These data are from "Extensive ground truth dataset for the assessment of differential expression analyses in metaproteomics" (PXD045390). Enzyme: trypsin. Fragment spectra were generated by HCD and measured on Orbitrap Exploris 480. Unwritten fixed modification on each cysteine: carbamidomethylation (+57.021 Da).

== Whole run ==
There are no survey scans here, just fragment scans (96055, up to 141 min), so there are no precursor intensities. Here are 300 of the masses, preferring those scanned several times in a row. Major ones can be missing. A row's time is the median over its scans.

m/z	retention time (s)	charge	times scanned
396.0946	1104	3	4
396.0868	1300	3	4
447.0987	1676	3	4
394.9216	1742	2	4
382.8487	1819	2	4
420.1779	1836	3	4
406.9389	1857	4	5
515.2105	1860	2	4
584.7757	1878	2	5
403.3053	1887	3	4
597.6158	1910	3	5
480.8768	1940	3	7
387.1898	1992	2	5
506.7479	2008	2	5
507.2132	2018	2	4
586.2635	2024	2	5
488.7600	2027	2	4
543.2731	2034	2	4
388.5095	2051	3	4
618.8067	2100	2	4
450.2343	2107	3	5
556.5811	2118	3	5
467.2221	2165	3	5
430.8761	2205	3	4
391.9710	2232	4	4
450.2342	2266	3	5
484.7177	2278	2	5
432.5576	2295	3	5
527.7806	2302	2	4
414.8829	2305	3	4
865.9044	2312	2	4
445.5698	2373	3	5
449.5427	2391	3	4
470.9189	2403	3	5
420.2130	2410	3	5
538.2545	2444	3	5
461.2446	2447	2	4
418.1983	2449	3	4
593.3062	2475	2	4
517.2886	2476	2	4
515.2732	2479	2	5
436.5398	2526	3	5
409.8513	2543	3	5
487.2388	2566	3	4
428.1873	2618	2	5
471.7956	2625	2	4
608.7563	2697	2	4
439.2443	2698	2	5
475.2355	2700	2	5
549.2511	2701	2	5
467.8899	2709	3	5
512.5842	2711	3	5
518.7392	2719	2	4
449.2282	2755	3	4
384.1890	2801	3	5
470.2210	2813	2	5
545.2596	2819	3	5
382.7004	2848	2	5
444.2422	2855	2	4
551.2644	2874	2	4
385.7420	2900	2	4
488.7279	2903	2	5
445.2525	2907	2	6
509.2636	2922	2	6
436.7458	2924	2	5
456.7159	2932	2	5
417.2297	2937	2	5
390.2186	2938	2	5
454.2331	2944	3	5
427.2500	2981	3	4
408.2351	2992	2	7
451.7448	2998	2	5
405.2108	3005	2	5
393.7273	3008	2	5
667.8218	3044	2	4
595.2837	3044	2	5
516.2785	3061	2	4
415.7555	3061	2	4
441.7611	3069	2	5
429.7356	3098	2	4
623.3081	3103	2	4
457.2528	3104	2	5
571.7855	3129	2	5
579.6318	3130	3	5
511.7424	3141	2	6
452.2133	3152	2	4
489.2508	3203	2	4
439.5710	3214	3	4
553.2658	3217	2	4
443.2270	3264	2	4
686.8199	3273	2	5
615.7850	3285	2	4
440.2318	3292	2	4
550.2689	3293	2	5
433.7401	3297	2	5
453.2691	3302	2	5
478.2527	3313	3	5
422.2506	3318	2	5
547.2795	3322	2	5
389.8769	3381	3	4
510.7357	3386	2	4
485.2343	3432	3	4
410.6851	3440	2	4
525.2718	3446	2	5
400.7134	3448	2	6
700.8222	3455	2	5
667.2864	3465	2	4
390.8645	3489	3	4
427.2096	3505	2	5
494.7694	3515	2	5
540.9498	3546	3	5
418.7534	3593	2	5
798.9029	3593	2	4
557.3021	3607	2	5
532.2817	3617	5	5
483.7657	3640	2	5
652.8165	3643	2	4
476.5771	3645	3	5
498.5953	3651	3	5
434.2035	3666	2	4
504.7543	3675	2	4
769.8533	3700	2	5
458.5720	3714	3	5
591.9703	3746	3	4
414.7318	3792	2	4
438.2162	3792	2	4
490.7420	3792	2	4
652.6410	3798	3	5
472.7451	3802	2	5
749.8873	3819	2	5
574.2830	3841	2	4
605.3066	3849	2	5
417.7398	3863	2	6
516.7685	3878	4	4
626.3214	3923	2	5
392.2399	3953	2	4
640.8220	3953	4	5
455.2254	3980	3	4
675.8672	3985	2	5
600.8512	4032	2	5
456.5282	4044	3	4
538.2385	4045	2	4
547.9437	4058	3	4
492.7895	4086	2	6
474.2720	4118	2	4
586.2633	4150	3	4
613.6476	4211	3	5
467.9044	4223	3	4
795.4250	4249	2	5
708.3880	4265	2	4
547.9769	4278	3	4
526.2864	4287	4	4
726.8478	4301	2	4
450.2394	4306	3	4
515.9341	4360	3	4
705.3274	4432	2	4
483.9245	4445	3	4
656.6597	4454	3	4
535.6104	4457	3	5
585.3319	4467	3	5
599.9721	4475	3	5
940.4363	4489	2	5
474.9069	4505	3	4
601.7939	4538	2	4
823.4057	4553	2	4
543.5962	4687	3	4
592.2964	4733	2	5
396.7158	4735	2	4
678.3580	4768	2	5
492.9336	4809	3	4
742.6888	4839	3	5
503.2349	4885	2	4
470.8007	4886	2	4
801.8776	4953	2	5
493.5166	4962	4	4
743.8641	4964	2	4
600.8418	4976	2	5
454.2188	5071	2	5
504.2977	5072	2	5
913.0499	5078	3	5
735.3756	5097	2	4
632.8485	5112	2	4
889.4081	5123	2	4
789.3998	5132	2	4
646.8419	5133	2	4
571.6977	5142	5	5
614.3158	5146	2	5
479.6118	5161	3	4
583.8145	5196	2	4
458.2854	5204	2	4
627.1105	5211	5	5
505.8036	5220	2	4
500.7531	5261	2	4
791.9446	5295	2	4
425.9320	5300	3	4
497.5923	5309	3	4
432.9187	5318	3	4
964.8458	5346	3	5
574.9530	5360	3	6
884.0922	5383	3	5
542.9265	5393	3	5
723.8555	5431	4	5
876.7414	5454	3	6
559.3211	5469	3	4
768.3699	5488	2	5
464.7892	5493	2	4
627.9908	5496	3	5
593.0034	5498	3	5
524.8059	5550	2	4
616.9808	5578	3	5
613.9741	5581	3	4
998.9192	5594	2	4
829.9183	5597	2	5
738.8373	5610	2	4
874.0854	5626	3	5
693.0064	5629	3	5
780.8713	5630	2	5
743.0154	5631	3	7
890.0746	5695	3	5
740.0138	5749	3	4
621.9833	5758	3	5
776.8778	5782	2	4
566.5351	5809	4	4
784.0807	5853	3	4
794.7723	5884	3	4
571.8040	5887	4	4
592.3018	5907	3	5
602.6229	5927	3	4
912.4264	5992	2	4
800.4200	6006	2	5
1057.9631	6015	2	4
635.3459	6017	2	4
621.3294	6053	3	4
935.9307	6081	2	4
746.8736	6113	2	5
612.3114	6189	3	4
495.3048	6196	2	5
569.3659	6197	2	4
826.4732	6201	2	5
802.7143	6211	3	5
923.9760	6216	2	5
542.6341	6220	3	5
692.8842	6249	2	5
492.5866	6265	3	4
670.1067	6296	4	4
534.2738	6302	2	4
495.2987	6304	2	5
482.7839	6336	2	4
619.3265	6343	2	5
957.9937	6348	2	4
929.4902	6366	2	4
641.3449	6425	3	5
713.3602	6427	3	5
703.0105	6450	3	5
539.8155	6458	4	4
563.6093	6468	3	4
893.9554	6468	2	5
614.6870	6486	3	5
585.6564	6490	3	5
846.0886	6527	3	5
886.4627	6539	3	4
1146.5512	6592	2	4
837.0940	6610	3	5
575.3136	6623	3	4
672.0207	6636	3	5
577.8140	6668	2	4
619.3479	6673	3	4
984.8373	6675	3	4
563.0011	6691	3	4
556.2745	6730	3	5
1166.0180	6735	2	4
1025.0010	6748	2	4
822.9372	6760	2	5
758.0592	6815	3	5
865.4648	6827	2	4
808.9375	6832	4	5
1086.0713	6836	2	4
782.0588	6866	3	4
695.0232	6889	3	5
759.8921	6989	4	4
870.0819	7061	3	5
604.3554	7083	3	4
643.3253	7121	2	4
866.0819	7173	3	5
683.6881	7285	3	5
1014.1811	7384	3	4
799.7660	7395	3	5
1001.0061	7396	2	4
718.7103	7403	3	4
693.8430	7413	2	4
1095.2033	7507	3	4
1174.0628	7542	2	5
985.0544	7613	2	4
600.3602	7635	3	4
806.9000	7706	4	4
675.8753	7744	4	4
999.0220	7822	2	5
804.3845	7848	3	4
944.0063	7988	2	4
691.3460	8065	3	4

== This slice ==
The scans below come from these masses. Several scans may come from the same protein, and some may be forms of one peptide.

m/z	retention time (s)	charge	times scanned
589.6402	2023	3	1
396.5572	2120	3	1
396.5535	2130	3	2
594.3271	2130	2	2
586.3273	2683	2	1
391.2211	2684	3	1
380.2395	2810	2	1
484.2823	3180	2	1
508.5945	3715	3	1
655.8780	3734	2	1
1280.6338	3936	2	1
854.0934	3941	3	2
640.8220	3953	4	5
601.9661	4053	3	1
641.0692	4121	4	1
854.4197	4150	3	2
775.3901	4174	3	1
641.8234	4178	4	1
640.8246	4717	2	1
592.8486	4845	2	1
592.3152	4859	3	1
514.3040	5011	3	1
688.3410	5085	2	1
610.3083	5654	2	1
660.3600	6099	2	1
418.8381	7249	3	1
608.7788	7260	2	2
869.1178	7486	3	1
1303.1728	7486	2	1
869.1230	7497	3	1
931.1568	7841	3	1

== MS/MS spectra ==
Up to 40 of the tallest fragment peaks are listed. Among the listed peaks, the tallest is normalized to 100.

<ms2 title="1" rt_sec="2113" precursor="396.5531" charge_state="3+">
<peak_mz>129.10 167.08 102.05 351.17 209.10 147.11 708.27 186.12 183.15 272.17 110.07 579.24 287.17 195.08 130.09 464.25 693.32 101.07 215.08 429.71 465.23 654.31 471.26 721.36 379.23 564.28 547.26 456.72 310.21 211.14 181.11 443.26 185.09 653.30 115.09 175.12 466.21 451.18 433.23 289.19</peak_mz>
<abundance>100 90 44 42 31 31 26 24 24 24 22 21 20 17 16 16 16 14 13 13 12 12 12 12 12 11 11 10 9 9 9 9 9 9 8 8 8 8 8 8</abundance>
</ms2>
Annotated peaks: y1 = 147.11; y3 = 289.19; y5 = 564.28; y6 = 693.32; b2 = 186.12; y1-H2O = 129.10; y1-NH3 = 130.09; y5-NH3 = 547.26; b4-NH3 = 379.23; immonium Q = 101.07; immonium E = 102.05
Call: GKPLVEQM[Oxidation]AAK
How sure: 99%
From: rRNA methyltransferase (RL0411, Q1MMA0, Rhizobium johnstonii)

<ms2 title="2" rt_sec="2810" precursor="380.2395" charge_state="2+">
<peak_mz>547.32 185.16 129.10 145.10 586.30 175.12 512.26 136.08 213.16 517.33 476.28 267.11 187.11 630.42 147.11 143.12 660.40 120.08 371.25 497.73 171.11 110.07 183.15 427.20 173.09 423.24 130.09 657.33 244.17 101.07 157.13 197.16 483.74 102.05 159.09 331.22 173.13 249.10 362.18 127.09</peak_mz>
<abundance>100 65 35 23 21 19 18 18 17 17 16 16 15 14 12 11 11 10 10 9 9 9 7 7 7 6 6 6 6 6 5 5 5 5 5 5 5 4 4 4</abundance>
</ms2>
Annotated peaks: y1 = 175.12; y4 = 476.28; y5 = 547.32; y6 = 660.40; b2 = 213.16; a2 = 185.16
Call: VIASITR
How sure: 70%
Also possible: another sequence or form (confidence 30%)
From: rRNA methyltransferase (RL0411, Q1MMA0, Rhizobium johnstonii), if the peptide is right

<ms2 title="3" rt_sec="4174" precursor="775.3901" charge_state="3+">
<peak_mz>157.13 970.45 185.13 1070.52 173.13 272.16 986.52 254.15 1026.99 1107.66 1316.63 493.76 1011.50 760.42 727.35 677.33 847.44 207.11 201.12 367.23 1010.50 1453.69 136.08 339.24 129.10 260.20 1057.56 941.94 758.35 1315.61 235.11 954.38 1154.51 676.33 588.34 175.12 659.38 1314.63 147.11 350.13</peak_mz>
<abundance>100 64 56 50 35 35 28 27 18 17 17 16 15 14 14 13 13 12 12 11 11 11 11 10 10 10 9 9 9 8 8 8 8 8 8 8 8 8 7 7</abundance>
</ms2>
Annotated peaks: y1 = 147.11; y2 = 260.20; y5 = 588.34; y6 = 659.38; y7 = 760.42; y9 = 986.52; y9++ = 493.76; y10 = 1057.56; y13 = 1316.63; y14 = 1453.69; y14++ = 727.35; y18++ = 941.94; y19++ = 970.45; y20++ = 1026.99; y21++ = 1070.52; b2 = 185.13; b3 = 272.16; y1-H2O = 129.10; b3-H2O = 254.15; b4-H2O = 367.23; a2 = 157.13; internal LS-CO = 173.13; internal LS = 201.12
Call: ALSIGENSVHGSDAPETAAQEIK
How sure: 90%
From: Nucleoside diphosphate kinase (ndk, Q1MIY5, Rhizobium johnstonii)

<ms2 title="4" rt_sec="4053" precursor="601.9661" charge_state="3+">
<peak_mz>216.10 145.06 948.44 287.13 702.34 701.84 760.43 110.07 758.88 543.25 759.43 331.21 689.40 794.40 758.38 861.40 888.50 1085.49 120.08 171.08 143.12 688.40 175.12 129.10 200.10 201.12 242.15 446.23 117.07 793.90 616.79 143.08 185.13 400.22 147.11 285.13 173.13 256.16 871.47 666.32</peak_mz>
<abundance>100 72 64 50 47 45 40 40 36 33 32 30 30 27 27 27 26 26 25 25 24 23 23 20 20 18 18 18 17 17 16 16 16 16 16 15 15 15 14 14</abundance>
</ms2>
Annotated peaks: nothing assigned
Call: none found
Seems to contain ions of: SGAALAVFHSTGAADDGVR/3 at m/z 601.30, with b2 = 145.06; y1 = 175.12; b3 = 216.10; b4 = 287.13; y3 = 331.21; b5 = 400.22; y4 = 446.23; y9 = 861.40; y10 = 948.44; y11 = 1085.49

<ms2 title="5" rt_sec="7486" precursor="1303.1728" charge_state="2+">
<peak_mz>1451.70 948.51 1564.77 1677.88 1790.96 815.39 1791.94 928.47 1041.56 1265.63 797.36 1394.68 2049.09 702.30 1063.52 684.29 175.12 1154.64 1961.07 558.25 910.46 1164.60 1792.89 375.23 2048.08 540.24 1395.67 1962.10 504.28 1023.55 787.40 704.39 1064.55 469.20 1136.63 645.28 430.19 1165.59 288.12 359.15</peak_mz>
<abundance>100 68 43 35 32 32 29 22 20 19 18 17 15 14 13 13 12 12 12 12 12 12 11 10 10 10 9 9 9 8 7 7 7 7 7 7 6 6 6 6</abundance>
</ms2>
Annotated peaks: y1 = 175.12; y3 = 375.23; y4 = 504.28; y6 = 704.39; y8 = 948.51; y9 = 1063.52; y10 = 1164.60; y11 = 1265.63; y12 = 1394.68; y13 = 1451.70; y14 = 1564.77; y15 = 1677.88; y16 = 1790.96; y18 = 1961.07; y19 = 2048.08; b3 = 288.12; b4 = 359.15; b5 = 430.19; b7 = 558.25; b8 = 645.28; b9 = 702.30; b10 = 815.39; b11 = 928.47; b12 = 1041.56; b13 = 1154.64; b6-H2O = 469.20; b7-H2O = 540.24; b9-H2O = 684.29; b11-H2O = 910.46; b12-H2O = 1023.55; b13-H2O = 1136.63; a10 = 787.40; y19 iso1 = 2049.09
Call: TADAAGASGIILLGETTDPFSLETVR
How sure: 65%
Also possible: TADAAGASGIILIGETTDPFSLETVR (confidence 30%)
The sequence fits with Ile and with Leu.
From: rRNA methyltransferase (RL0411, Q1MMA0, Rhizobium johnstonii)

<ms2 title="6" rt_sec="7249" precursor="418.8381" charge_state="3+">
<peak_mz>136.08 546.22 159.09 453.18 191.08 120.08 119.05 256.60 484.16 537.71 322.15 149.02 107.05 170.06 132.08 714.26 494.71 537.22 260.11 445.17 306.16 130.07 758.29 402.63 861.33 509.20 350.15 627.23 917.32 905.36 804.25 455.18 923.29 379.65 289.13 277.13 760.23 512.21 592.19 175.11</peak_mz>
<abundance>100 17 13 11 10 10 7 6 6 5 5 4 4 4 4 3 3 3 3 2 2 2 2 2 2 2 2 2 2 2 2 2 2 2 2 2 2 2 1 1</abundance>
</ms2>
Annotated peaks: y2 = 175.11; y4 = 455.18; y7 = 758.29; y8 = 905.36; b2 = 350.15; a2 = 322.15; immonium F = 120.08; immonium Y = 136.08; immonium W = 159.09
Call: YWFSDTEIVG, carrying a calcium ion in place of two protons (+37.947 Da) at an undetermined site
How sure: 40%
Also possible: another sequence or form (confidence 60%)
From: Nucleoside diphosphate kinase (ndk, Q1MIY5, Rhizobium johnstonii), if the peptide is right

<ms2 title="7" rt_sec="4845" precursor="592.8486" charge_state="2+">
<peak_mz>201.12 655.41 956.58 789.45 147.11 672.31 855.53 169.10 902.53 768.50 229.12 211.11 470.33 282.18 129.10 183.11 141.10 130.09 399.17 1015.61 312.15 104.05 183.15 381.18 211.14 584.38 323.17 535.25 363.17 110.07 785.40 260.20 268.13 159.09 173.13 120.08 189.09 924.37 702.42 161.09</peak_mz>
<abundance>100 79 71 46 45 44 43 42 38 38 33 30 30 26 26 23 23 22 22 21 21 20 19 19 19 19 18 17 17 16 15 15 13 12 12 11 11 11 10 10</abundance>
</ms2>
Annotated peaks: y1 = 147.11; y2 = 260.20; y4 = 470.33; y5 = 584.38; y6 = 655.41; y7 = 768.50; y8 = 855.53; y9 = 956.58; b2 = 229.12; y1-H2O = 129.10; y1-NH3 = 130.09; b2-H2O = 211.11; b3-H2O = 312.15; a2 = 201.12; internal TS-CO = 161.09; internal PI-CO = 183.15; internal TS = 189.09; internal PI = 211.14
Call: EVTSLANPIIK
How sure: 99%
From: rRNA methyltransferase (RL0411, Q1MMA0, Rhizobium johnstonii)
Likely interfering peptide: APIISVQNLTK/2 at m/z 592.35, with b2 = 169.10; b3 = 282.18; y6 = 702.42; y7 = 789.45; y8 = 902.53; y9 = 1015.61

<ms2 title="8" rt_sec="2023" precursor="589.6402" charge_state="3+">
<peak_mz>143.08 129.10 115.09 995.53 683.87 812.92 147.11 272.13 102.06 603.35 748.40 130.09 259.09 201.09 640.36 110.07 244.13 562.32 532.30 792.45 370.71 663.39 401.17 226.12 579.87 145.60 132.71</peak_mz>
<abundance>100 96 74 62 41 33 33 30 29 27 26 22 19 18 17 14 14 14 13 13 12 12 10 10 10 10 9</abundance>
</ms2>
Annotated peaks: y1 = 147.11; y5 = 532.30; y6 = 603.35; y7++ = 370.71; y10 = 995.53; y11++ = 562.32; y13++ = 640.36; y14++ = 683.87; y15++ = 748.40; y16++ = 812.92; b2 = 143.08; b3 = 272.13; b4 = 401.17; y1-H2O = 129.10; y1-NH3 = 130.09; a2 = 115.09; a3 = 244.13; internal AE = 201.09; internal EE = 259.09; immonium E = 102.06; immonium H = 110.07
Call: AAEESGVKPASHASQAVK
How sure: 99%
From: 3-hydroxyisobutyrate dehydrogenase (pRL110406, Q1M5Y0, Rhizobium johnstonii)

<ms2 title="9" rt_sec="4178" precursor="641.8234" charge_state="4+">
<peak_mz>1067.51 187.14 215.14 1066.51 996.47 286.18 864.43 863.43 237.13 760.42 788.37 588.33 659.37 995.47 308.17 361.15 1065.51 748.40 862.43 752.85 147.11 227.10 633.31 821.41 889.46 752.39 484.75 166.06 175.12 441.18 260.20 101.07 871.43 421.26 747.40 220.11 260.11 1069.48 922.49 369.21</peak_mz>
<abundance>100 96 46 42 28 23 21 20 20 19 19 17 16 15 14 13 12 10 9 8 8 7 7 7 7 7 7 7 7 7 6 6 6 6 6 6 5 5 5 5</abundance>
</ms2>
Annotated peaks: y1 = 147.11; y2 = 260.20; b2 = 237.13; b3 = 308.17; b4 = 421.26; b15++ = 752.85; b16++ = 788.37
Call: VHALSIGEN[Deamidated]SVHGSDAPETAAEEIK at M+2
How sure: 60%
Also possible: VHALSIGENSVHGSDAPETAAEEIK at M+3 (confidence 20%); another sequence or form (confidence 20%)
The 1 Da shift has two readings: isotope or deamidation.
From: Nucleoside diphosphate kinase (ndk, Q1MIY5, Rhizobium johnstonii) (or a close relative), if the peptide is right

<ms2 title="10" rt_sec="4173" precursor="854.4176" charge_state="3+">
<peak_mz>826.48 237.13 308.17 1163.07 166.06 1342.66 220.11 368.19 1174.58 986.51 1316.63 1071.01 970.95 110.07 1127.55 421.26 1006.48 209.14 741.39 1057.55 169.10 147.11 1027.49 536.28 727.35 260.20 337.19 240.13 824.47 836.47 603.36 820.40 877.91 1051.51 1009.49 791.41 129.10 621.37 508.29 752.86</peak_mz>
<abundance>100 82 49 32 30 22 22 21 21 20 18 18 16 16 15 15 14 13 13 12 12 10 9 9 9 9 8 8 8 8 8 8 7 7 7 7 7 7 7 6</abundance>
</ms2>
Annotated peaks: y1 = 147.11; y2 = 260.20; y17++ = 877.91; y19++ = 970.95; y20++ = 1027.49; y21++ = 1071.01; y22++ = 1127.55; y23++ = 1163.07; b2 = 237.13; b3 = 308.17; b4 = 421.26; b5 = 508.29; b6 = 621.37; y1-H2O = 129.10; b6-H2O = 603.36; a2 = 209.14; internal AP = 169.10; immonium H = 110.07
Call: VHALSIGENSVHGSDAPETAAEEIK
How sure: 90%
From: Nucleoside diphosphate kinase (ndk, Q1MIY5, Rhizobium johnstonii) (or a close relative)

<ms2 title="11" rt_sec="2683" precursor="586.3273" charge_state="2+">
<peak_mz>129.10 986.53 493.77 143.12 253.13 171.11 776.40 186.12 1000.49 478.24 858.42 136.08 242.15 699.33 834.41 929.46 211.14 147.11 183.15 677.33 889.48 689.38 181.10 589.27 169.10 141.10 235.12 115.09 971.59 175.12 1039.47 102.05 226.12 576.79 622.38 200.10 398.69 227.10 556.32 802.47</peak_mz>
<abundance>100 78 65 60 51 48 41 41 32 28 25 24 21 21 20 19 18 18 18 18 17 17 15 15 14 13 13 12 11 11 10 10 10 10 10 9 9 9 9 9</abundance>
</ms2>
Against scan 1, the neutral mass is about 16.00 Da lighter. Shared peaks include that scan's b2 and y1. Moved by the same mass: scan 1's y6 to 677.33.
Annotated peaks: y1 = 147.11; y6 = 677.33; y7 = 776.40; y8 = 889.48; y9 = 986.53; y9++ = 493.77; b2 = 186.12; y1-H2O = 129.10; b2-NH3 = 169.10; immonium E = 102.05
Call: GKPLVEQMAAK
How sure: 99%
From: rRNA methyltransferase (RL0411, Q1MMA0, Rhizobium johnstonii)

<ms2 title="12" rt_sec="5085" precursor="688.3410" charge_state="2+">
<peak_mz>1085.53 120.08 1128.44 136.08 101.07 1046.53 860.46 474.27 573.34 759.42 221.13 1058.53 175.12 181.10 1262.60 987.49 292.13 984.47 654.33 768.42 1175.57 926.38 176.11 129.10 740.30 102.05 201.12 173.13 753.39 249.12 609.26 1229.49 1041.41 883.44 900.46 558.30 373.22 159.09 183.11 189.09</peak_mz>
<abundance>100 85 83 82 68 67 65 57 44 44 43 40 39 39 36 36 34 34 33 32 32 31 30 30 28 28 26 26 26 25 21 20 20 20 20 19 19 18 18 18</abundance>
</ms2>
Annotated peaks: y1 = 175.12; y4 = 474.27; y5 = 573.34; y6 = 759.42; y7 = 860.46; y9 = 1046.53; y10 = 1175.57; y11 = 1262.60; b2 = 201.12; b2-H2O = 183.11; a2 = 173.13; immonium E = 102.05; immonium W = 159.09
Call: LSEGETWVALDR
How sure: 90%
From: rRNA methyltransferase (RL0411, Q1MMA0, Rhizobium johnstonii)
Likely interfering peptide: YQTTDFFTPTR/2 at m/z 688.82, with b2 = 292.13; y3 = 373.22; y7 = 883.44; y8 = 984.47; y9 = 1085.53

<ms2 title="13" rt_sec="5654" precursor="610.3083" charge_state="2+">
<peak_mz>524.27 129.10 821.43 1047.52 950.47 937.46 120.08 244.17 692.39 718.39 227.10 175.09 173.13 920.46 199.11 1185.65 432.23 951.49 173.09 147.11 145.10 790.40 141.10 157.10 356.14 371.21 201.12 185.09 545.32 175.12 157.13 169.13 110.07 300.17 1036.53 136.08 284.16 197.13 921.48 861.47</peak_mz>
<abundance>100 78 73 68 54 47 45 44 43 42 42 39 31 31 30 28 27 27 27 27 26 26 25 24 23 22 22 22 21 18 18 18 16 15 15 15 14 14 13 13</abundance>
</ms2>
Annotated peaks: y1 = 175.12; y3 = 432.23; y4 = 545.32; y5 = 692.39; y6 = 821.43; y7 = 950.47; y8 = 1047.52; y8++ = 524.27; b2 = 173.09; a2 = 145.10; internal PEE = 356.14; internal IAW = 371.21; immonium F = 120.08
Call: ATPEEFIAWR
How sure: 99%
From: rRNA methyltransferase (RL0411, Q1MMA0, Rhizobium johnstonii)

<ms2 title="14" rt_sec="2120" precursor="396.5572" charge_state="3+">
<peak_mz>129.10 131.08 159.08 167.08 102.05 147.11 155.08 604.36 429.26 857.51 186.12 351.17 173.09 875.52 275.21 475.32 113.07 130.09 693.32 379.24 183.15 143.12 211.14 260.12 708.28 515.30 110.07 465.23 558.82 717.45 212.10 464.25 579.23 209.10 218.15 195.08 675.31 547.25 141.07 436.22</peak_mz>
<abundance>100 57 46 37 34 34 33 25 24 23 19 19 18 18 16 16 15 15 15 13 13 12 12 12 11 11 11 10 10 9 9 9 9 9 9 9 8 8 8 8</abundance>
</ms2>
Same precursor as scan 1 and at about the same time. Recurring here: scan 1's b2, y1 and y6.
Annotated peaks: y1 = 147.11; y2 = 218.15; y4 = 436.22; y6 = 693.32; b2 = 186.12; y1-H2O = 129.10; y1-NH3 = 130.09; y5-NH3 = 547.25; y6-H2O = 675.31; b4-NH3 = 379.24; immonium E = 102.05
Call: GKPLVEQM[Oxidation]AAK
How sure: 90%
From: rRNA methyltransferase (RL0411, Q1MMA0, Rhizobium johnstonii)

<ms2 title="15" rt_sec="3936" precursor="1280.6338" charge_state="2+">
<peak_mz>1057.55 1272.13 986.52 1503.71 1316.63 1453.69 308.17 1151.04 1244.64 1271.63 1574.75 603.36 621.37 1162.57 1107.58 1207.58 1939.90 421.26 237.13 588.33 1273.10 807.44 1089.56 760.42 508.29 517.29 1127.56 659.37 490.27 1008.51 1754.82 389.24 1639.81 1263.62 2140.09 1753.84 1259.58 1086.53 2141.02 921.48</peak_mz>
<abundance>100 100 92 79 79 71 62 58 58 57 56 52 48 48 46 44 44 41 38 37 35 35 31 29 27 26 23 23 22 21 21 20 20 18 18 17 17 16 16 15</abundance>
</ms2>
Relative to scan 3, the neutral mass is about 236.10 Da heavier. Recurring here: scan 3's y5, y6, y7, y9, y10, y13 and y14.
Annotated peaks: y3 = 389.24; y4 = 517.29; y5 = 588.33; y6 = 659.37; y7 = 760.42; y9 = 986.52; y10 = 1057.55; y13 = 1316.63; y14 = 1453.69; y16 = 1639.81; y17 = 1753.84; y19 = 1939.90; y23++ = 1162.57; b2 = 237.13; b3 = 308.17; b4 = 421.26; b5 = 508.29; b6 = 621.37; b8 = 807.44; b9 = 921.48; b10 = 1008.51; b11 = 1107.58; b12 = 1244.64; b15 = 1503.71; b16 = 1574.75; b22++ = 1086.53; b23++ = 1151.04; b24++ = 1207.58; b5-H2O = 490.27; b6-H2O = 603.36; b11-H2O = 1089.56; parent-H2O++ = 1271.63; parent-NH3++ = 1272.13
Call: VHALSIGENSVHGSDAPETAAQEIK
How sure: 99%
From: Nucleoside diphosphate kinase (ndk, Q1MIY5, Rhizobium johnstonii)

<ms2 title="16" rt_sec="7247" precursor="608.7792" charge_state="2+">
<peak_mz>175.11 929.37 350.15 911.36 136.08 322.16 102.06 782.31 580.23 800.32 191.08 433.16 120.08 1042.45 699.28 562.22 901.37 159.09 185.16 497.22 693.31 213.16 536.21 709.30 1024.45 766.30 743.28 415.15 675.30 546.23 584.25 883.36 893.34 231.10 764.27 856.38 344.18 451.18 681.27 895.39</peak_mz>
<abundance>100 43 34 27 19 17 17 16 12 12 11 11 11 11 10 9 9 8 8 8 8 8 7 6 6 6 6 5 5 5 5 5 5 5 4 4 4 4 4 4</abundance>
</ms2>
Annotated peaks: y2 = 175.11; b2 = 350.15; b3 = 497.22; b4 = 584.25; b5 = 699.28; b6 = 800.32; b7 = 929.37; b8 = 1042.45; b5-H2O = 681.27; b6-H2O = 782.31; b7-H2O = 911.36; b8-H2O = 1024.45; a2 = 322.16; a7 = 901.37; internal IV-CO = 185.16; internal IV = 213.16; internal TE = 231.10; internal TEI = 344.18; internal FSDT = 451.18; internal WFSD = 536.21; immonium E = 102.06; immonium F = 120.08; immonium Y = 136.08; immonium W = 159.09
Call: YWFSDTEIVG
How sure: 99%
From: Nucleoside diphosphate kinase (ndk, Q1MIY5, Rhizobium johnstonii)

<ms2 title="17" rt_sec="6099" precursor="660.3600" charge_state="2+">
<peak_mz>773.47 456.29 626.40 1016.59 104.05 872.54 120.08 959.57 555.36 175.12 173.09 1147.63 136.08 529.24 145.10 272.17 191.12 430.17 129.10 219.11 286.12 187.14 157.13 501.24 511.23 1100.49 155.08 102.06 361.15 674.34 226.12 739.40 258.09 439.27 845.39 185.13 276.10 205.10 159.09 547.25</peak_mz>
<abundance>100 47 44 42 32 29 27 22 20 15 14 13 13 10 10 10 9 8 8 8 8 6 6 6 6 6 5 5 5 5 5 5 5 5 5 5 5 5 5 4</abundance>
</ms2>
Annotated peaks: y1 = 175.12; y4 = 456.29; y5 = 555.36; y6 = 626.40; y7 = 773.47; y8 = 872.54; y9 = 959.57; y10 = 1016.59; y11 = 1147.63; b2 = 173.09; b4 = 361.15; b6 = 547.25; y4-NH3 = 439.27; b2-H2O = 155.08; b3-H2O = 286.12; b5-H2O = 430.17; b6-H2O = 529.24; a2 = 145.10; internal LA-CO = 157.13; internal LA = 185.13; internal FA-CO = 191.12; internal FA = 219.11; internal MGS-H2O = 258.09; internal MGS = 276.10; immonium M = 104.05; immonium F = 120.08
Call: ATMGSVFAVPLAR
How sure: 99%
From: rRNA methyltransferase (RL0411, Q1MMA0, Rhizobium johnstonii)

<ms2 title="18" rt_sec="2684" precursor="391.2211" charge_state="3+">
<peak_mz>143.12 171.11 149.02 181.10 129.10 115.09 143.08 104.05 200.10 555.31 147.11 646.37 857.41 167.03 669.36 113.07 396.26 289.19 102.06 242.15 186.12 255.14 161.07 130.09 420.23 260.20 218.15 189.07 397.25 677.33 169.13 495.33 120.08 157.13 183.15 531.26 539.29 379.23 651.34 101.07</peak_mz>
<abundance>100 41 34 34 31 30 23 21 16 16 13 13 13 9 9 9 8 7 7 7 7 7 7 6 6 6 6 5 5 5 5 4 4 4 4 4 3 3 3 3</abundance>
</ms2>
Same neutral mass as scan 11, in a different charge state and at about the same time. Shared peaks include that scan's b2, y1 and y6.
Annotated peaks: y1 = 147.11; y2 = 218.15; y3 = 289.19; y4 = 420.23; y6 = 677.33; b2 = 186.12; b4 = 396.26; b5 = 495.33; y1-H2O = 129.10; y1-NH3 = 130.09; y5-NH3 = 531.26; b4-NH3 = 379.23; immonium Q = 101.07; immonium E = 102.06; immonium M = 104.05
Call: GKPLVEQMAAK
How sure: 99%
From: rRNA methyltransferase (RL0411, Q1MMA0, Rhizobium johnstonii)

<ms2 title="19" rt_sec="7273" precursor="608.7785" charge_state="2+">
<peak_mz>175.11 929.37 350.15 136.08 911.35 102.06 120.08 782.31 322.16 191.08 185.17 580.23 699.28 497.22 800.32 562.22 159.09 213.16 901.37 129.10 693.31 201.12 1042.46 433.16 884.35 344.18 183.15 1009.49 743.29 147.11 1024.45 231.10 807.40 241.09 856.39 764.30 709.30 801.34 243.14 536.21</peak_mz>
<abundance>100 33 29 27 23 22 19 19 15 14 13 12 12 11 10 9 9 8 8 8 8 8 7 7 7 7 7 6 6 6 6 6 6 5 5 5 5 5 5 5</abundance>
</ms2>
Same precursor as scan 16 and at about the same time. The peaks in common include that scan's b2, b3, b5, b6, b7, b8 and y2.
Annotated peaks: y2 = 175.11; b2 = 350.15; b3 = 497.22; b5 = 699.28; b6 = 800.32; b7 = 929.37; b8 = 1042.46; b6-H2O = 782.31; b7-H2O = 911.35; b8-H2O = 1024.45; a2 = 322.16; a7 = 901.37; internal IV-CO = 185.17; internal IV = 213.16; internal TE = 231.10; internal EI = 243.14; internal TEI = 344.18; immonium E = 102.06; immonium F = 120.08; immonium Y = 136.08; immonium W = 159.09
Call: YWFSDTEIVG
How sure: 99%
From: Nucleoside diphosphate kinase (ndk, Q1MIY5, Rhizobium johnstonii)

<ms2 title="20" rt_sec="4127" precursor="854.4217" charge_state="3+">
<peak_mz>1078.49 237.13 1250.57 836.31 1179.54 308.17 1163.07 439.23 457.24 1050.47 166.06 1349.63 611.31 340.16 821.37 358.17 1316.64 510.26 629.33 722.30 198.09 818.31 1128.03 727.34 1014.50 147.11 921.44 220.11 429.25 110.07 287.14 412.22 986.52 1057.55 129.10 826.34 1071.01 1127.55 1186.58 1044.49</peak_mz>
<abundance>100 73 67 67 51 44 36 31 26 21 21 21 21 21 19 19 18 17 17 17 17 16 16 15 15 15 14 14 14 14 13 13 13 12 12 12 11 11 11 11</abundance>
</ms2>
Against scan 15, this peptide measures about 0.99 Da heavier. The peaks in common include scan 15's b2, b3, y9, y10 and y13. Shifted by that mass, divided by the ion's charge: scan 15's y23++ to 1163.07.
Annotated peaks: y1 = 147.11; y9 = 986.52; y10 = 1057.55; y13 = 1316.64; y14++ = 727.34; y21++ = 1071.01; y22++ = 1127.55; y23++ = 1163.07; b2 = 237.13; b3 = 308.17; y1-H2O = 129.10; b22-NH3++ = 1078.49; immonium H = 110.07
Call: VHALSIGEN[Deamidated]SVHGSDAPETAAQEIK
How sure: 75%
Also possible: another sequence or form (confidence 25%)
From: Nucleoside diphosphate kinase (ndk, Q1MIY5, Rhizobium johnstonii), if the peptide is right

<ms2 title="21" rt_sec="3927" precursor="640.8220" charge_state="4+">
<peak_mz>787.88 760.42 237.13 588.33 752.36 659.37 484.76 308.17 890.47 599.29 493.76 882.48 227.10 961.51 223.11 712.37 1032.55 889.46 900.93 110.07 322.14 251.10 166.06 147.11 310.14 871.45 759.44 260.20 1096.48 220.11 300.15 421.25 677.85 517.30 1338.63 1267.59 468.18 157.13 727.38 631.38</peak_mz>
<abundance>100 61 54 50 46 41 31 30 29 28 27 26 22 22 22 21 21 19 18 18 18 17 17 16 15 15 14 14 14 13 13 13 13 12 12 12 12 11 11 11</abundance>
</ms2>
The same neutral mass as scan 15, at another charge and at about the same time. Recurring here: that scan's b2, b3, b4, y4, y5, y6 and y7.
Annotated peaks: y1 = 147.11; y2 = 260.20; y4 = 517.30; y5 = 588.33; y6 = 659.37; y7 = 760.42; y8 = 889.46; y9++ = 493.76; b2 = 237.13; b3 = 308.17; b4 = 421.25; b15++ = 752.36; b16++ = 787.88; b18++ = 900.93; y8-H2O = 871.45; y9-H2O++ = 484.76; internal PE = 227.10; immonium H = 110.07
Call: VHALSIGENSVHGSDAPETAAQEIK
How sure: 99%
From: Nucleoside diphosphate kinase (ndk, Q1MIY5, Rhizobium johnstonii)

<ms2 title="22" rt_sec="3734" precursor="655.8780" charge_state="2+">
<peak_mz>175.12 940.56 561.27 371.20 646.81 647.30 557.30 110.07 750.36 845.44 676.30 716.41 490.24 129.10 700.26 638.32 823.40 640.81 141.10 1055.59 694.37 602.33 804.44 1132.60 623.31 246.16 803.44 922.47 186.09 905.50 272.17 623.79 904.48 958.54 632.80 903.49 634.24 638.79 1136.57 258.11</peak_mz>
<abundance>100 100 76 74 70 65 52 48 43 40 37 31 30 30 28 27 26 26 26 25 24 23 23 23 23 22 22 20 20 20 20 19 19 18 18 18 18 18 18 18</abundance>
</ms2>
Annotated peaks: y1 = 175.12; y9 = 940.56; y10 = 1055.59; b3 = 371.20
Call: VRDPGNLGTIIR
How sure: 50%
Also possible: another sequence or form (confidence 50%)
From: rRNA methyltransferase (RL0411, Q1MMA0, Rhizobium johnstonii), if the peptide is right

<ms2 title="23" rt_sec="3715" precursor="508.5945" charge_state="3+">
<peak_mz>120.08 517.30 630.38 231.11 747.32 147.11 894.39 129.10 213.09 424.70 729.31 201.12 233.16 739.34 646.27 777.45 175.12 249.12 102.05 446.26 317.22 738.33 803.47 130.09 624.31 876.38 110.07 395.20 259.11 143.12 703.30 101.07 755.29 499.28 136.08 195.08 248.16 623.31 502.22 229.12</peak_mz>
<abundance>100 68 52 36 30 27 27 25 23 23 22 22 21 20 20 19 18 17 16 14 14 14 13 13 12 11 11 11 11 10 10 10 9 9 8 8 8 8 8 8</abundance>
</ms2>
Annotated peaks: y1 = 147.11; y3 = 317.22; y4 = 446.26; y5 = 517.30; y6 = 630.38; y7 = 777.45; b4 = 502.22; b6 = 646.27; b7 = 747.32; b8 = 894.39; y1-H2O = 129.10; y1-NH3 = 130.09; b7-H2O = 729.31; b8-H2O = 876.38; internal TF-H2O = 231.11; internal TF = 249.12; immonium E = 102.05; immonium F = 120.08
Call: SREESGTFLAEGLK
How sure: 99%
From: rRNA methyltransferase (RL0411, Q1MMA0, Rhizobium johnstonii)

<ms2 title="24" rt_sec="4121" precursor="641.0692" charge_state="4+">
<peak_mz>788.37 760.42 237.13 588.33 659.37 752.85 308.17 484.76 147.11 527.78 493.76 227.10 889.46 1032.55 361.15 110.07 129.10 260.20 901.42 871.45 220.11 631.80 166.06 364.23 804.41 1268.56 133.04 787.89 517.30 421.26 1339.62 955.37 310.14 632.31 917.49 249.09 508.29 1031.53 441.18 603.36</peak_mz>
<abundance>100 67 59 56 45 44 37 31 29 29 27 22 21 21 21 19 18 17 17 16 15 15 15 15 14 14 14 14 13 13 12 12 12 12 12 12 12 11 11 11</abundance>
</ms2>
Annotated peaks: y1 = 147.11; y2 = 260.20; y4 = 517.30; y5 = 588.33; y6 = 659.37; y7 = 760.42; y8 = 889.46; y9++ = 493.76; b2 = 237.13; b3 = 308.17; b4 = 421.26; b5 = 508.29; y1-H2O = 129.10; y8-H2O = 871.45; y9-H2O++ = 484.76; b6-H2O = 603.36; internal PE = 227.10; immonium H = 110.07
Call: VHALSIGENSVHGSDAPETAAQEIK at M+1
How sure: 90%
From: Nucleoside diphosphate kinase (ndk, Q1MIY5, Rhizobium johnstonii)

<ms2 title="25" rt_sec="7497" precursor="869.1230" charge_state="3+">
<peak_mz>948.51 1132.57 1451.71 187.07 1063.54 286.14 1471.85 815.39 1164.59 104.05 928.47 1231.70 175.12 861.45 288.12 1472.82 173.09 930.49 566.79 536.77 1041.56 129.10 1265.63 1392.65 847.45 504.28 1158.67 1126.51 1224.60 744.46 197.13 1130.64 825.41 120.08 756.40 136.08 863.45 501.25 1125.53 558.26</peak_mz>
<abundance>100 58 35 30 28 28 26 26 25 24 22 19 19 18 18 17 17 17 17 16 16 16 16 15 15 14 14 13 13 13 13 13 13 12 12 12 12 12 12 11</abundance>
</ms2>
Annotated peaks: y1 = 175.12; y4 = 504.28; y8 = 948.51; y9 = 1063.54; y10 = 1164.59; y11 = 1265.63; y13 = 1451.71; b2 = 173.09; b3 = 288.12; b7 = 558.26; b10 = 815.39; b11 = 928.47; b12 = 1041.56; parent-NH3+++ = 863.45; internal AD = 187.07; immonium F = 120.08
Call: TADAAGASGIILLGETTDPFSLETVR
How sure: 60%
Also possible: TADAAGASGIILIGETTDPFSLETVR (confidence 30%)
The sequence fits with Ile and with Leu.
From: rRNA methyltransferase (RL0411, Q1MMA0, Rhizobium johnstonii)

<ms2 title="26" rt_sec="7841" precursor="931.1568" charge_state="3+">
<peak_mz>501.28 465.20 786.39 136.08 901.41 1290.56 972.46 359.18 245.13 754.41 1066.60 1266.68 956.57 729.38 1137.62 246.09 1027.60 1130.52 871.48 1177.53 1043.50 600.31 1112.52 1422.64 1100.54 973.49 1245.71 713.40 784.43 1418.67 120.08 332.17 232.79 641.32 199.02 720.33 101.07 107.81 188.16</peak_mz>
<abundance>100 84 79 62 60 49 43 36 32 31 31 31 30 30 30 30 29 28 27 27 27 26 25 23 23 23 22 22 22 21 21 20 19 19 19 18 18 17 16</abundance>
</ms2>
Annotated peaks: y6 = 754.41; y9 = 1066.60; y10 = 1137.62; y11 = 1266.68; b7 = 713.40; b8 = 784.43; immonium Q = 101.07; immonium F = 120.08
Call: LSQEAALASGASTPLGAEAAQLFALFEK
How sure: 60%
Also possible: another sequence or form (confidence 40%)
From: 3-hydroxyisobutyrate dehydrogenase (pRL110406, Q1M5Y0, Rhizobium johnstonii), if the peptide is right
Likely interfering peptide: NM[Oxidation]ITGAAQMDGAILVCSAADGPMPQTR/3 at m/z 931.43, with y4 = 501.28; y6 = 729.38; y9 = 972.46; y10 = 1043.50; y12 = 1290.56

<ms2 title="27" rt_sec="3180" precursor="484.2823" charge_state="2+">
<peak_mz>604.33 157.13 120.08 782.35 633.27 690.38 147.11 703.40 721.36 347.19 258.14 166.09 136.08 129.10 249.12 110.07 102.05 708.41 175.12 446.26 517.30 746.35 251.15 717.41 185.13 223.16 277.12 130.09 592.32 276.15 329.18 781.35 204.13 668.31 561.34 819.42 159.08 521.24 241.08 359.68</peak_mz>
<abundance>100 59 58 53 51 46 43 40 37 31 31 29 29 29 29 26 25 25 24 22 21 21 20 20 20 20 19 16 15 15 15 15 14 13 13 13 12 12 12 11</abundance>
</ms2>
Annotated peaks: y1 = 147.11; y2 = 204.13; y5 = 517.30; y6 = 604.33; y7 = 717.41; b2 = 251.15; y1-H2O = 129.10; y1-NH3 = 130.09; a2 = 223.16; immonium E = 102.05; immonium H = 110.07
Call: HLLSLAEGK
How sure: 99%
From: rRNA methyltransferase (RL0411, Q1MMA0, Rhizobium johnstonii)
Likely interfering peptide: M[Oxidation]NKNELVSAVAEK/3 at m/z 483.59, with y2 = 276.15; y3 = 347.19; y4 = 446.26; b5 = 633.27; y7 = 703.40; b6 = 746.35

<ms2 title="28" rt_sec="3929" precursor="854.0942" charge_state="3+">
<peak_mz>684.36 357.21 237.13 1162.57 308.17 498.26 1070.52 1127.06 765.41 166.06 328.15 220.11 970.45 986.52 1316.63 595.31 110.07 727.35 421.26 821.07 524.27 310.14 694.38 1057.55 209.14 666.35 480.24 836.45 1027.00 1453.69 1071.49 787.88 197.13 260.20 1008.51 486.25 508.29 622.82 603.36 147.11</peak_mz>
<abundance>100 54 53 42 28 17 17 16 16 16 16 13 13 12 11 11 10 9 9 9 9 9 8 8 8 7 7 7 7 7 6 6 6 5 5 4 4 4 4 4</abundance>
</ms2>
The same neutral mass as scan 21, at another charge and at about the same time. The peaks in common include scan 21's b2, b3, b4, b16++, y1 and y2.
Annotated peaks: y1 = 147.11; y2 = 260.20; y9 = 986.52; y10 = 1057.55; y13 = 1316.63; y14 = 1453.69; y14++ = 727.35; y19++ = 970.45; y20++ = 1027.00; y21++ = 1070.52; y22++ = 1127.06; y23++ = 1162.57; y24+++ = 821.07; b2 = 237.13; b3 = 308.17; b4 = 421.26; b5 = 508.29; b10 = 1008.51; b12++ = 622.82; b16++ = 787.88; b6-H2O = 603.36; a2 = 209.14; internal PET-H2O = 310.14; internal PET = 328.15; immonium H = 110.07
Call: VHALSIGENSVHGSDAPETAAQEIK
How sure: 99%
From: Nucleoside diphosphate kinase (ndk, Q1MIY5, Rhizobium johnstonii)

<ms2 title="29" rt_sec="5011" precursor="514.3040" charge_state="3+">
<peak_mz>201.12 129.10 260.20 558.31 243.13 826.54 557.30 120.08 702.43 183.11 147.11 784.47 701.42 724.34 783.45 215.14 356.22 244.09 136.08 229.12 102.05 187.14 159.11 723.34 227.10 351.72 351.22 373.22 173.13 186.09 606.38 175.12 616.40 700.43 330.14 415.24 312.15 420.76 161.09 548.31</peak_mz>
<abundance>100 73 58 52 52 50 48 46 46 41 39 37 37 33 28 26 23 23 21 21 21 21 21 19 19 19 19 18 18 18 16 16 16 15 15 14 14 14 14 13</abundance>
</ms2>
Against scan 7, the neutral mass is about 356.21 Da heavier. Shared peaks include scan 7's b2, y1 and y2. Moved by the same mass: scan 7's y4 to 826.54 (y7 here).
Annotated peaks: y1 = 147.11; y2 = 260.20; y5 = 616.40; y7 = 826.54; y11++ = 606.38; b2 = 229.12; y1-H2O = 129.10; b3-H2O = 312.15; a1 = 102.05; a2 = 201.12
Call: EVTSLANPIIKDIK
How sure: 90%
From: rRNA methyltransferase (RL0411, Q1MMA0, Rhizobium johnstonii)

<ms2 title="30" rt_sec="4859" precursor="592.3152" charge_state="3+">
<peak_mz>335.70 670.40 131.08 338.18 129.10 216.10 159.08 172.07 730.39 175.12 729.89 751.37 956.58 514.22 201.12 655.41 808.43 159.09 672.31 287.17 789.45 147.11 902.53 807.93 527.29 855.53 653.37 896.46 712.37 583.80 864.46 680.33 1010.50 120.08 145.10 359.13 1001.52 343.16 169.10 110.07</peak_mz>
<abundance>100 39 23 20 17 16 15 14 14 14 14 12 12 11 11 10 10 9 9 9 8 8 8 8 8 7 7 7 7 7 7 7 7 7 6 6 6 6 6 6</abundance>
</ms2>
Annotated peaks: y1 = 175.12; y2 = 338.18; y6 = 680.33; y7 = 751.37; y8 = 864.46; y9 = 1001.52; y14++ = 729.89; y16++ = 807.93; b2 = 159.08; b3 = 216.10; a2 = 131.08; internal GAVD = 343.16; immonium H = 110.07; y14++ iso1 = 730.39; y16++ iso1 = 808.43
Call: SAGVSVVATHLAGAVDYR at M+2
How sure: 99%
From: rRNA methyltransferase (RL0411, Q1MMA0, Rhizobium johnstonii)

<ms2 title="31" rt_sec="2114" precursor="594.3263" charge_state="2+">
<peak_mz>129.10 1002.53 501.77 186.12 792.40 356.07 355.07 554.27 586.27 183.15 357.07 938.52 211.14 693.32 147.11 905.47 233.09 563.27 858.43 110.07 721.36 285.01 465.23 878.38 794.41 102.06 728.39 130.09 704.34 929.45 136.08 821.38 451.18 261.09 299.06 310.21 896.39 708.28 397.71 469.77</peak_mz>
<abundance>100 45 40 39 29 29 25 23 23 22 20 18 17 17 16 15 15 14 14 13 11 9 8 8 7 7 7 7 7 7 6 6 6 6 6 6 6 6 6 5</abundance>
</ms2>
Same neutral mass as scan 1, in a different charge state and at about the same time. The peaks in common include scan 1's b2, y1 and y6.
Annotated peaks: y1 = 147.11; y6 = 693.32; y7 = 792.40; y8 = 905.47; y9 = 1002.53; y9++ = 501.77; b2 = 186.12; y1-H2O = 129.10; y1-NH3 = 130.09; y7-CH4SO = 728.39; y9-CH4SO = 938.52; y9-CH4SO++ = 469.77; internal PLV = 310.21; immonium E = 102.06
Call: GKPLVEQM[Oxidation]AAK
How sure: 99%
From: rRNA methyltransferase (RL0411, Q1MMA0, Rhizobium johnstonii)

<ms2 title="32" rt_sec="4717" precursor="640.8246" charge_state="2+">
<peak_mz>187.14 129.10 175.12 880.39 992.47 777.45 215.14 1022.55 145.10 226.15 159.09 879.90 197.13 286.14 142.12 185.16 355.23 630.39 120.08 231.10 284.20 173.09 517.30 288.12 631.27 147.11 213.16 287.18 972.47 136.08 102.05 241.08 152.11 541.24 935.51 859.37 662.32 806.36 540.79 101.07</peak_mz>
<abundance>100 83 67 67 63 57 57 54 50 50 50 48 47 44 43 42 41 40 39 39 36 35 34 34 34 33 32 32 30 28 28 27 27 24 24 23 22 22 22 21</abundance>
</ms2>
Against scan 23, this peptide measures about 243.13 Da lighter. The peaks in common include that scan's y1, y5, y6 and y7.
Annotated peaks: y1 = 147.11; y5 = 517.30; y6 = 630.39; y7 = 777.45; y9 = 935.51; y10 = 1022.55; y1-H2O = 129.10; b2-H2O = 241.08; a1 = 102.05; a2 = 231.10; immonium F = 120.08
Call: EESGTFLAEGLK
How sure: 99%
From: rRNA methyltransferase (RL0411, Q1MMA0, Rhizobium johnstonii)

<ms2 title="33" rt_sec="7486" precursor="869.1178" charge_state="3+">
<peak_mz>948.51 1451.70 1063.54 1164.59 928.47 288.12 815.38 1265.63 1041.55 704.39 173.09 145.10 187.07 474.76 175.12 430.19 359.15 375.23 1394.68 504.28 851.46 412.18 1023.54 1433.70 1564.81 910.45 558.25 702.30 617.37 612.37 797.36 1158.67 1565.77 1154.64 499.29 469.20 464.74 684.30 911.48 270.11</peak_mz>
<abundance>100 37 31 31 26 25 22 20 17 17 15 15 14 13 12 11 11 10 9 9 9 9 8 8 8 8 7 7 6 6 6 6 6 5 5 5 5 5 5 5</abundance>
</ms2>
Annotated peaks: y1 = 175.12; y3 = 375.23; y4 = 504.28; y6 = 704.39; y7 = 851.46; y8 = 948.51; y8++ = 474.76; y9 = 1063.54; y10 = 1164.59; y11 = 1265.63; y12 = 1394.68; y13 = 1451.70; b2 = 173.09; b3 = 288.12; b4 = 359.15; b5 = 430.19; b7 = 558.25; b9 = 702.30; b10 = 815.38; b11 = 928.47; b12 = 1041.55; b13 = 1154.64; y13-H2O = 1433.70; b3-H2O = 270.11; b5-H2O = 412.18; b6-H2O = 469.20; b9-H2O = 684.30; b11-H2O = 910.45; b12-H2O = 1023.54; a2 = 145.10; internal AD = 187.07
Call: TADAAGASGIILLGETTDPFSLETVR
How sure: 65%
Also possible: TADAAGASGIILIGETTDPFSLETVR (confidence 30%)
The sequence fits with Ile and with Leu.
From: rRNA methyltransferase (RL0411, Q1MMA0, Rhizobium johnstonii)

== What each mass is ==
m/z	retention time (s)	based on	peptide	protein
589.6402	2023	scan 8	AAEESGVKPASHASQAVK	3-hydroxyisobutyrate dehydrogenase (Q1M5Y0)
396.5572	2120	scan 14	GKPLVEQM[Oxidation]AAK	rRNA methyltransferase (Q1MMA0)
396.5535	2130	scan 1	GKPLVEQM[Oxidation]AAK	rRNA methyltransferase (Q1MMA0)
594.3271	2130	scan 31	GKPLVEQM[Oxidation]AAK	rRNA methyltransferase (Q1MMA0)
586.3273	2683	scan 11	GKPLVEQMAAK	rRNA methyltransferase (Q1MMA0)
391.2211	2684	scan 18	GKPLVEQMAAK	rRNA methyltransferase (Q1MMA0)
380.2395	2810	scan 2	VIASITR (uncertain)	rRNA methyltransferase (Q1MMA0), if the peptide is right
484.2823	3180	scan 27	HLLSLAEGK	rRNA methyltransferase (Q1MMA0)
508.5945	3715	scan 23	SREESGTFLAEGLK	rRNA methyltransferase (Q1MMA0)
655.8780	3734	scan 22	VRDPGNLGTIIR (uncertain)	rRNA methyltransferase (Q1MMA0), if the peptide is right
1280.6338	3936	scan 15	VHALSIGENSVHGSDAPETAAQEIK	ndk
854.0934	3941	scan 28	VHALSIGENSVHGSDAPETAAQEIK	ndk
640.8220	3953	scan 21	VHALSIGENSVHGSDAPETAAQEIK	ndk
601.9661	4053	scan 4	not assigned	-
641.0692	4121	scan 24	VHALSIGENSVHGSDAPETAAQEIK at M+1	ndk
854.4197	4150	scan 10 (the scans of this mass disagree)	VHALSIGENSVHGSDAPETAAEEIK	ndk (or a close relative)
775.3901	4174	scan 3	ALSIGENSVHGSDAPETAAQEIK	ndk
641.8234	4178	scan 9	VHALSIGEN[Deamidated]SVHGSDAPETAAEEIK at M+2 (uncertain)	ndk (or a close relative), if the peptide is right
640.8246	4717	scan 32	EESGTFLAEGLK	rRNA methyltransferase (Q1MMA0)
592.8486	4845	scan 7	EVTSLANPIIK	rRNA methyltransferase (Q1MMA0)
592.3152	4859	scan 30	SAGVSVVATHLAGAVDYR at M+2	rRNA methyltransferase (Q1MMA0)
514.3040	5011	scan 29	EVTSLANPIIKDIK	rRNA methyltransferase (Q1MMA0)
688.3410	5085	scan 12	LSEGETWVALDR	rRNA methyltransferase (Q1MMA0)
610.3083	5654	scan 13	ATPEEFIAWR	rRNA methyltransferase (Q1MMA0)
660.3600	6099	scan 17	ATMGSVFAVPLAR	rRNA methyltransferase (Q1MMA0)
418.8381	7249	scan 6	YWFSDTEIVG with a calcium ion in place of two protons (+37.947 Da); the site is not settled (only a guess)	ndk, if the peptide is right
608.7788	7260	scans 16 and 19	YWFSDTEIVG	ndk
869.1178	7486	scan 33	TADAAGASGIILLGETTDPFSLETVR (I or L uncertain)	rRNA methyltransferase (Q1MMA0)
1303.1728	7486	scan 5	TADAAGASGIILLGETTDPFSLETVR (I or L uncertain)	rRNA methyltransferase (Q1MMA0)
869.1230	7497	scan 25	TADAAGASGIILLGETTDPFSLETVR (I or L uncertain)	rRNA methyltransferase (Q1MMA0)
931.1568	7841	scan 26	LSQEAALASGASTPLGAEAAQLFALFEK (uncertain)	3-hydroxyisobutyrate dehydrogenase (Q1M5Y0), if the peptide is right

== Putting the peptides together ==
- Scans 1, 5, 7, 11, 12, 13, 14, 17, 18, 23, 25, 27, 29, 30, 31, 32 and 33: 11 peptides of rRNA methyltransferase (RL0411, Q1MMA0, Rhizobium johnstonii). These scans cover residues 3-16, 23-36, 59-69, 113-124, 137-185, 187-204 and 263-271 of its 271 residues. Scans 2 and 22 may belong here too.
- Scans 3, 10, 15, 16, 19, 21, 24 and 28: 4 peptides of Nucleoside diphosphate kinase (ndk, Q1MIY5, Rhizobium johnstonii). These scans cover residues 106-140 of its 140 residues. 1 of the peptides could also come from a close relative. Scans 6, 9 and 20 may belong here too.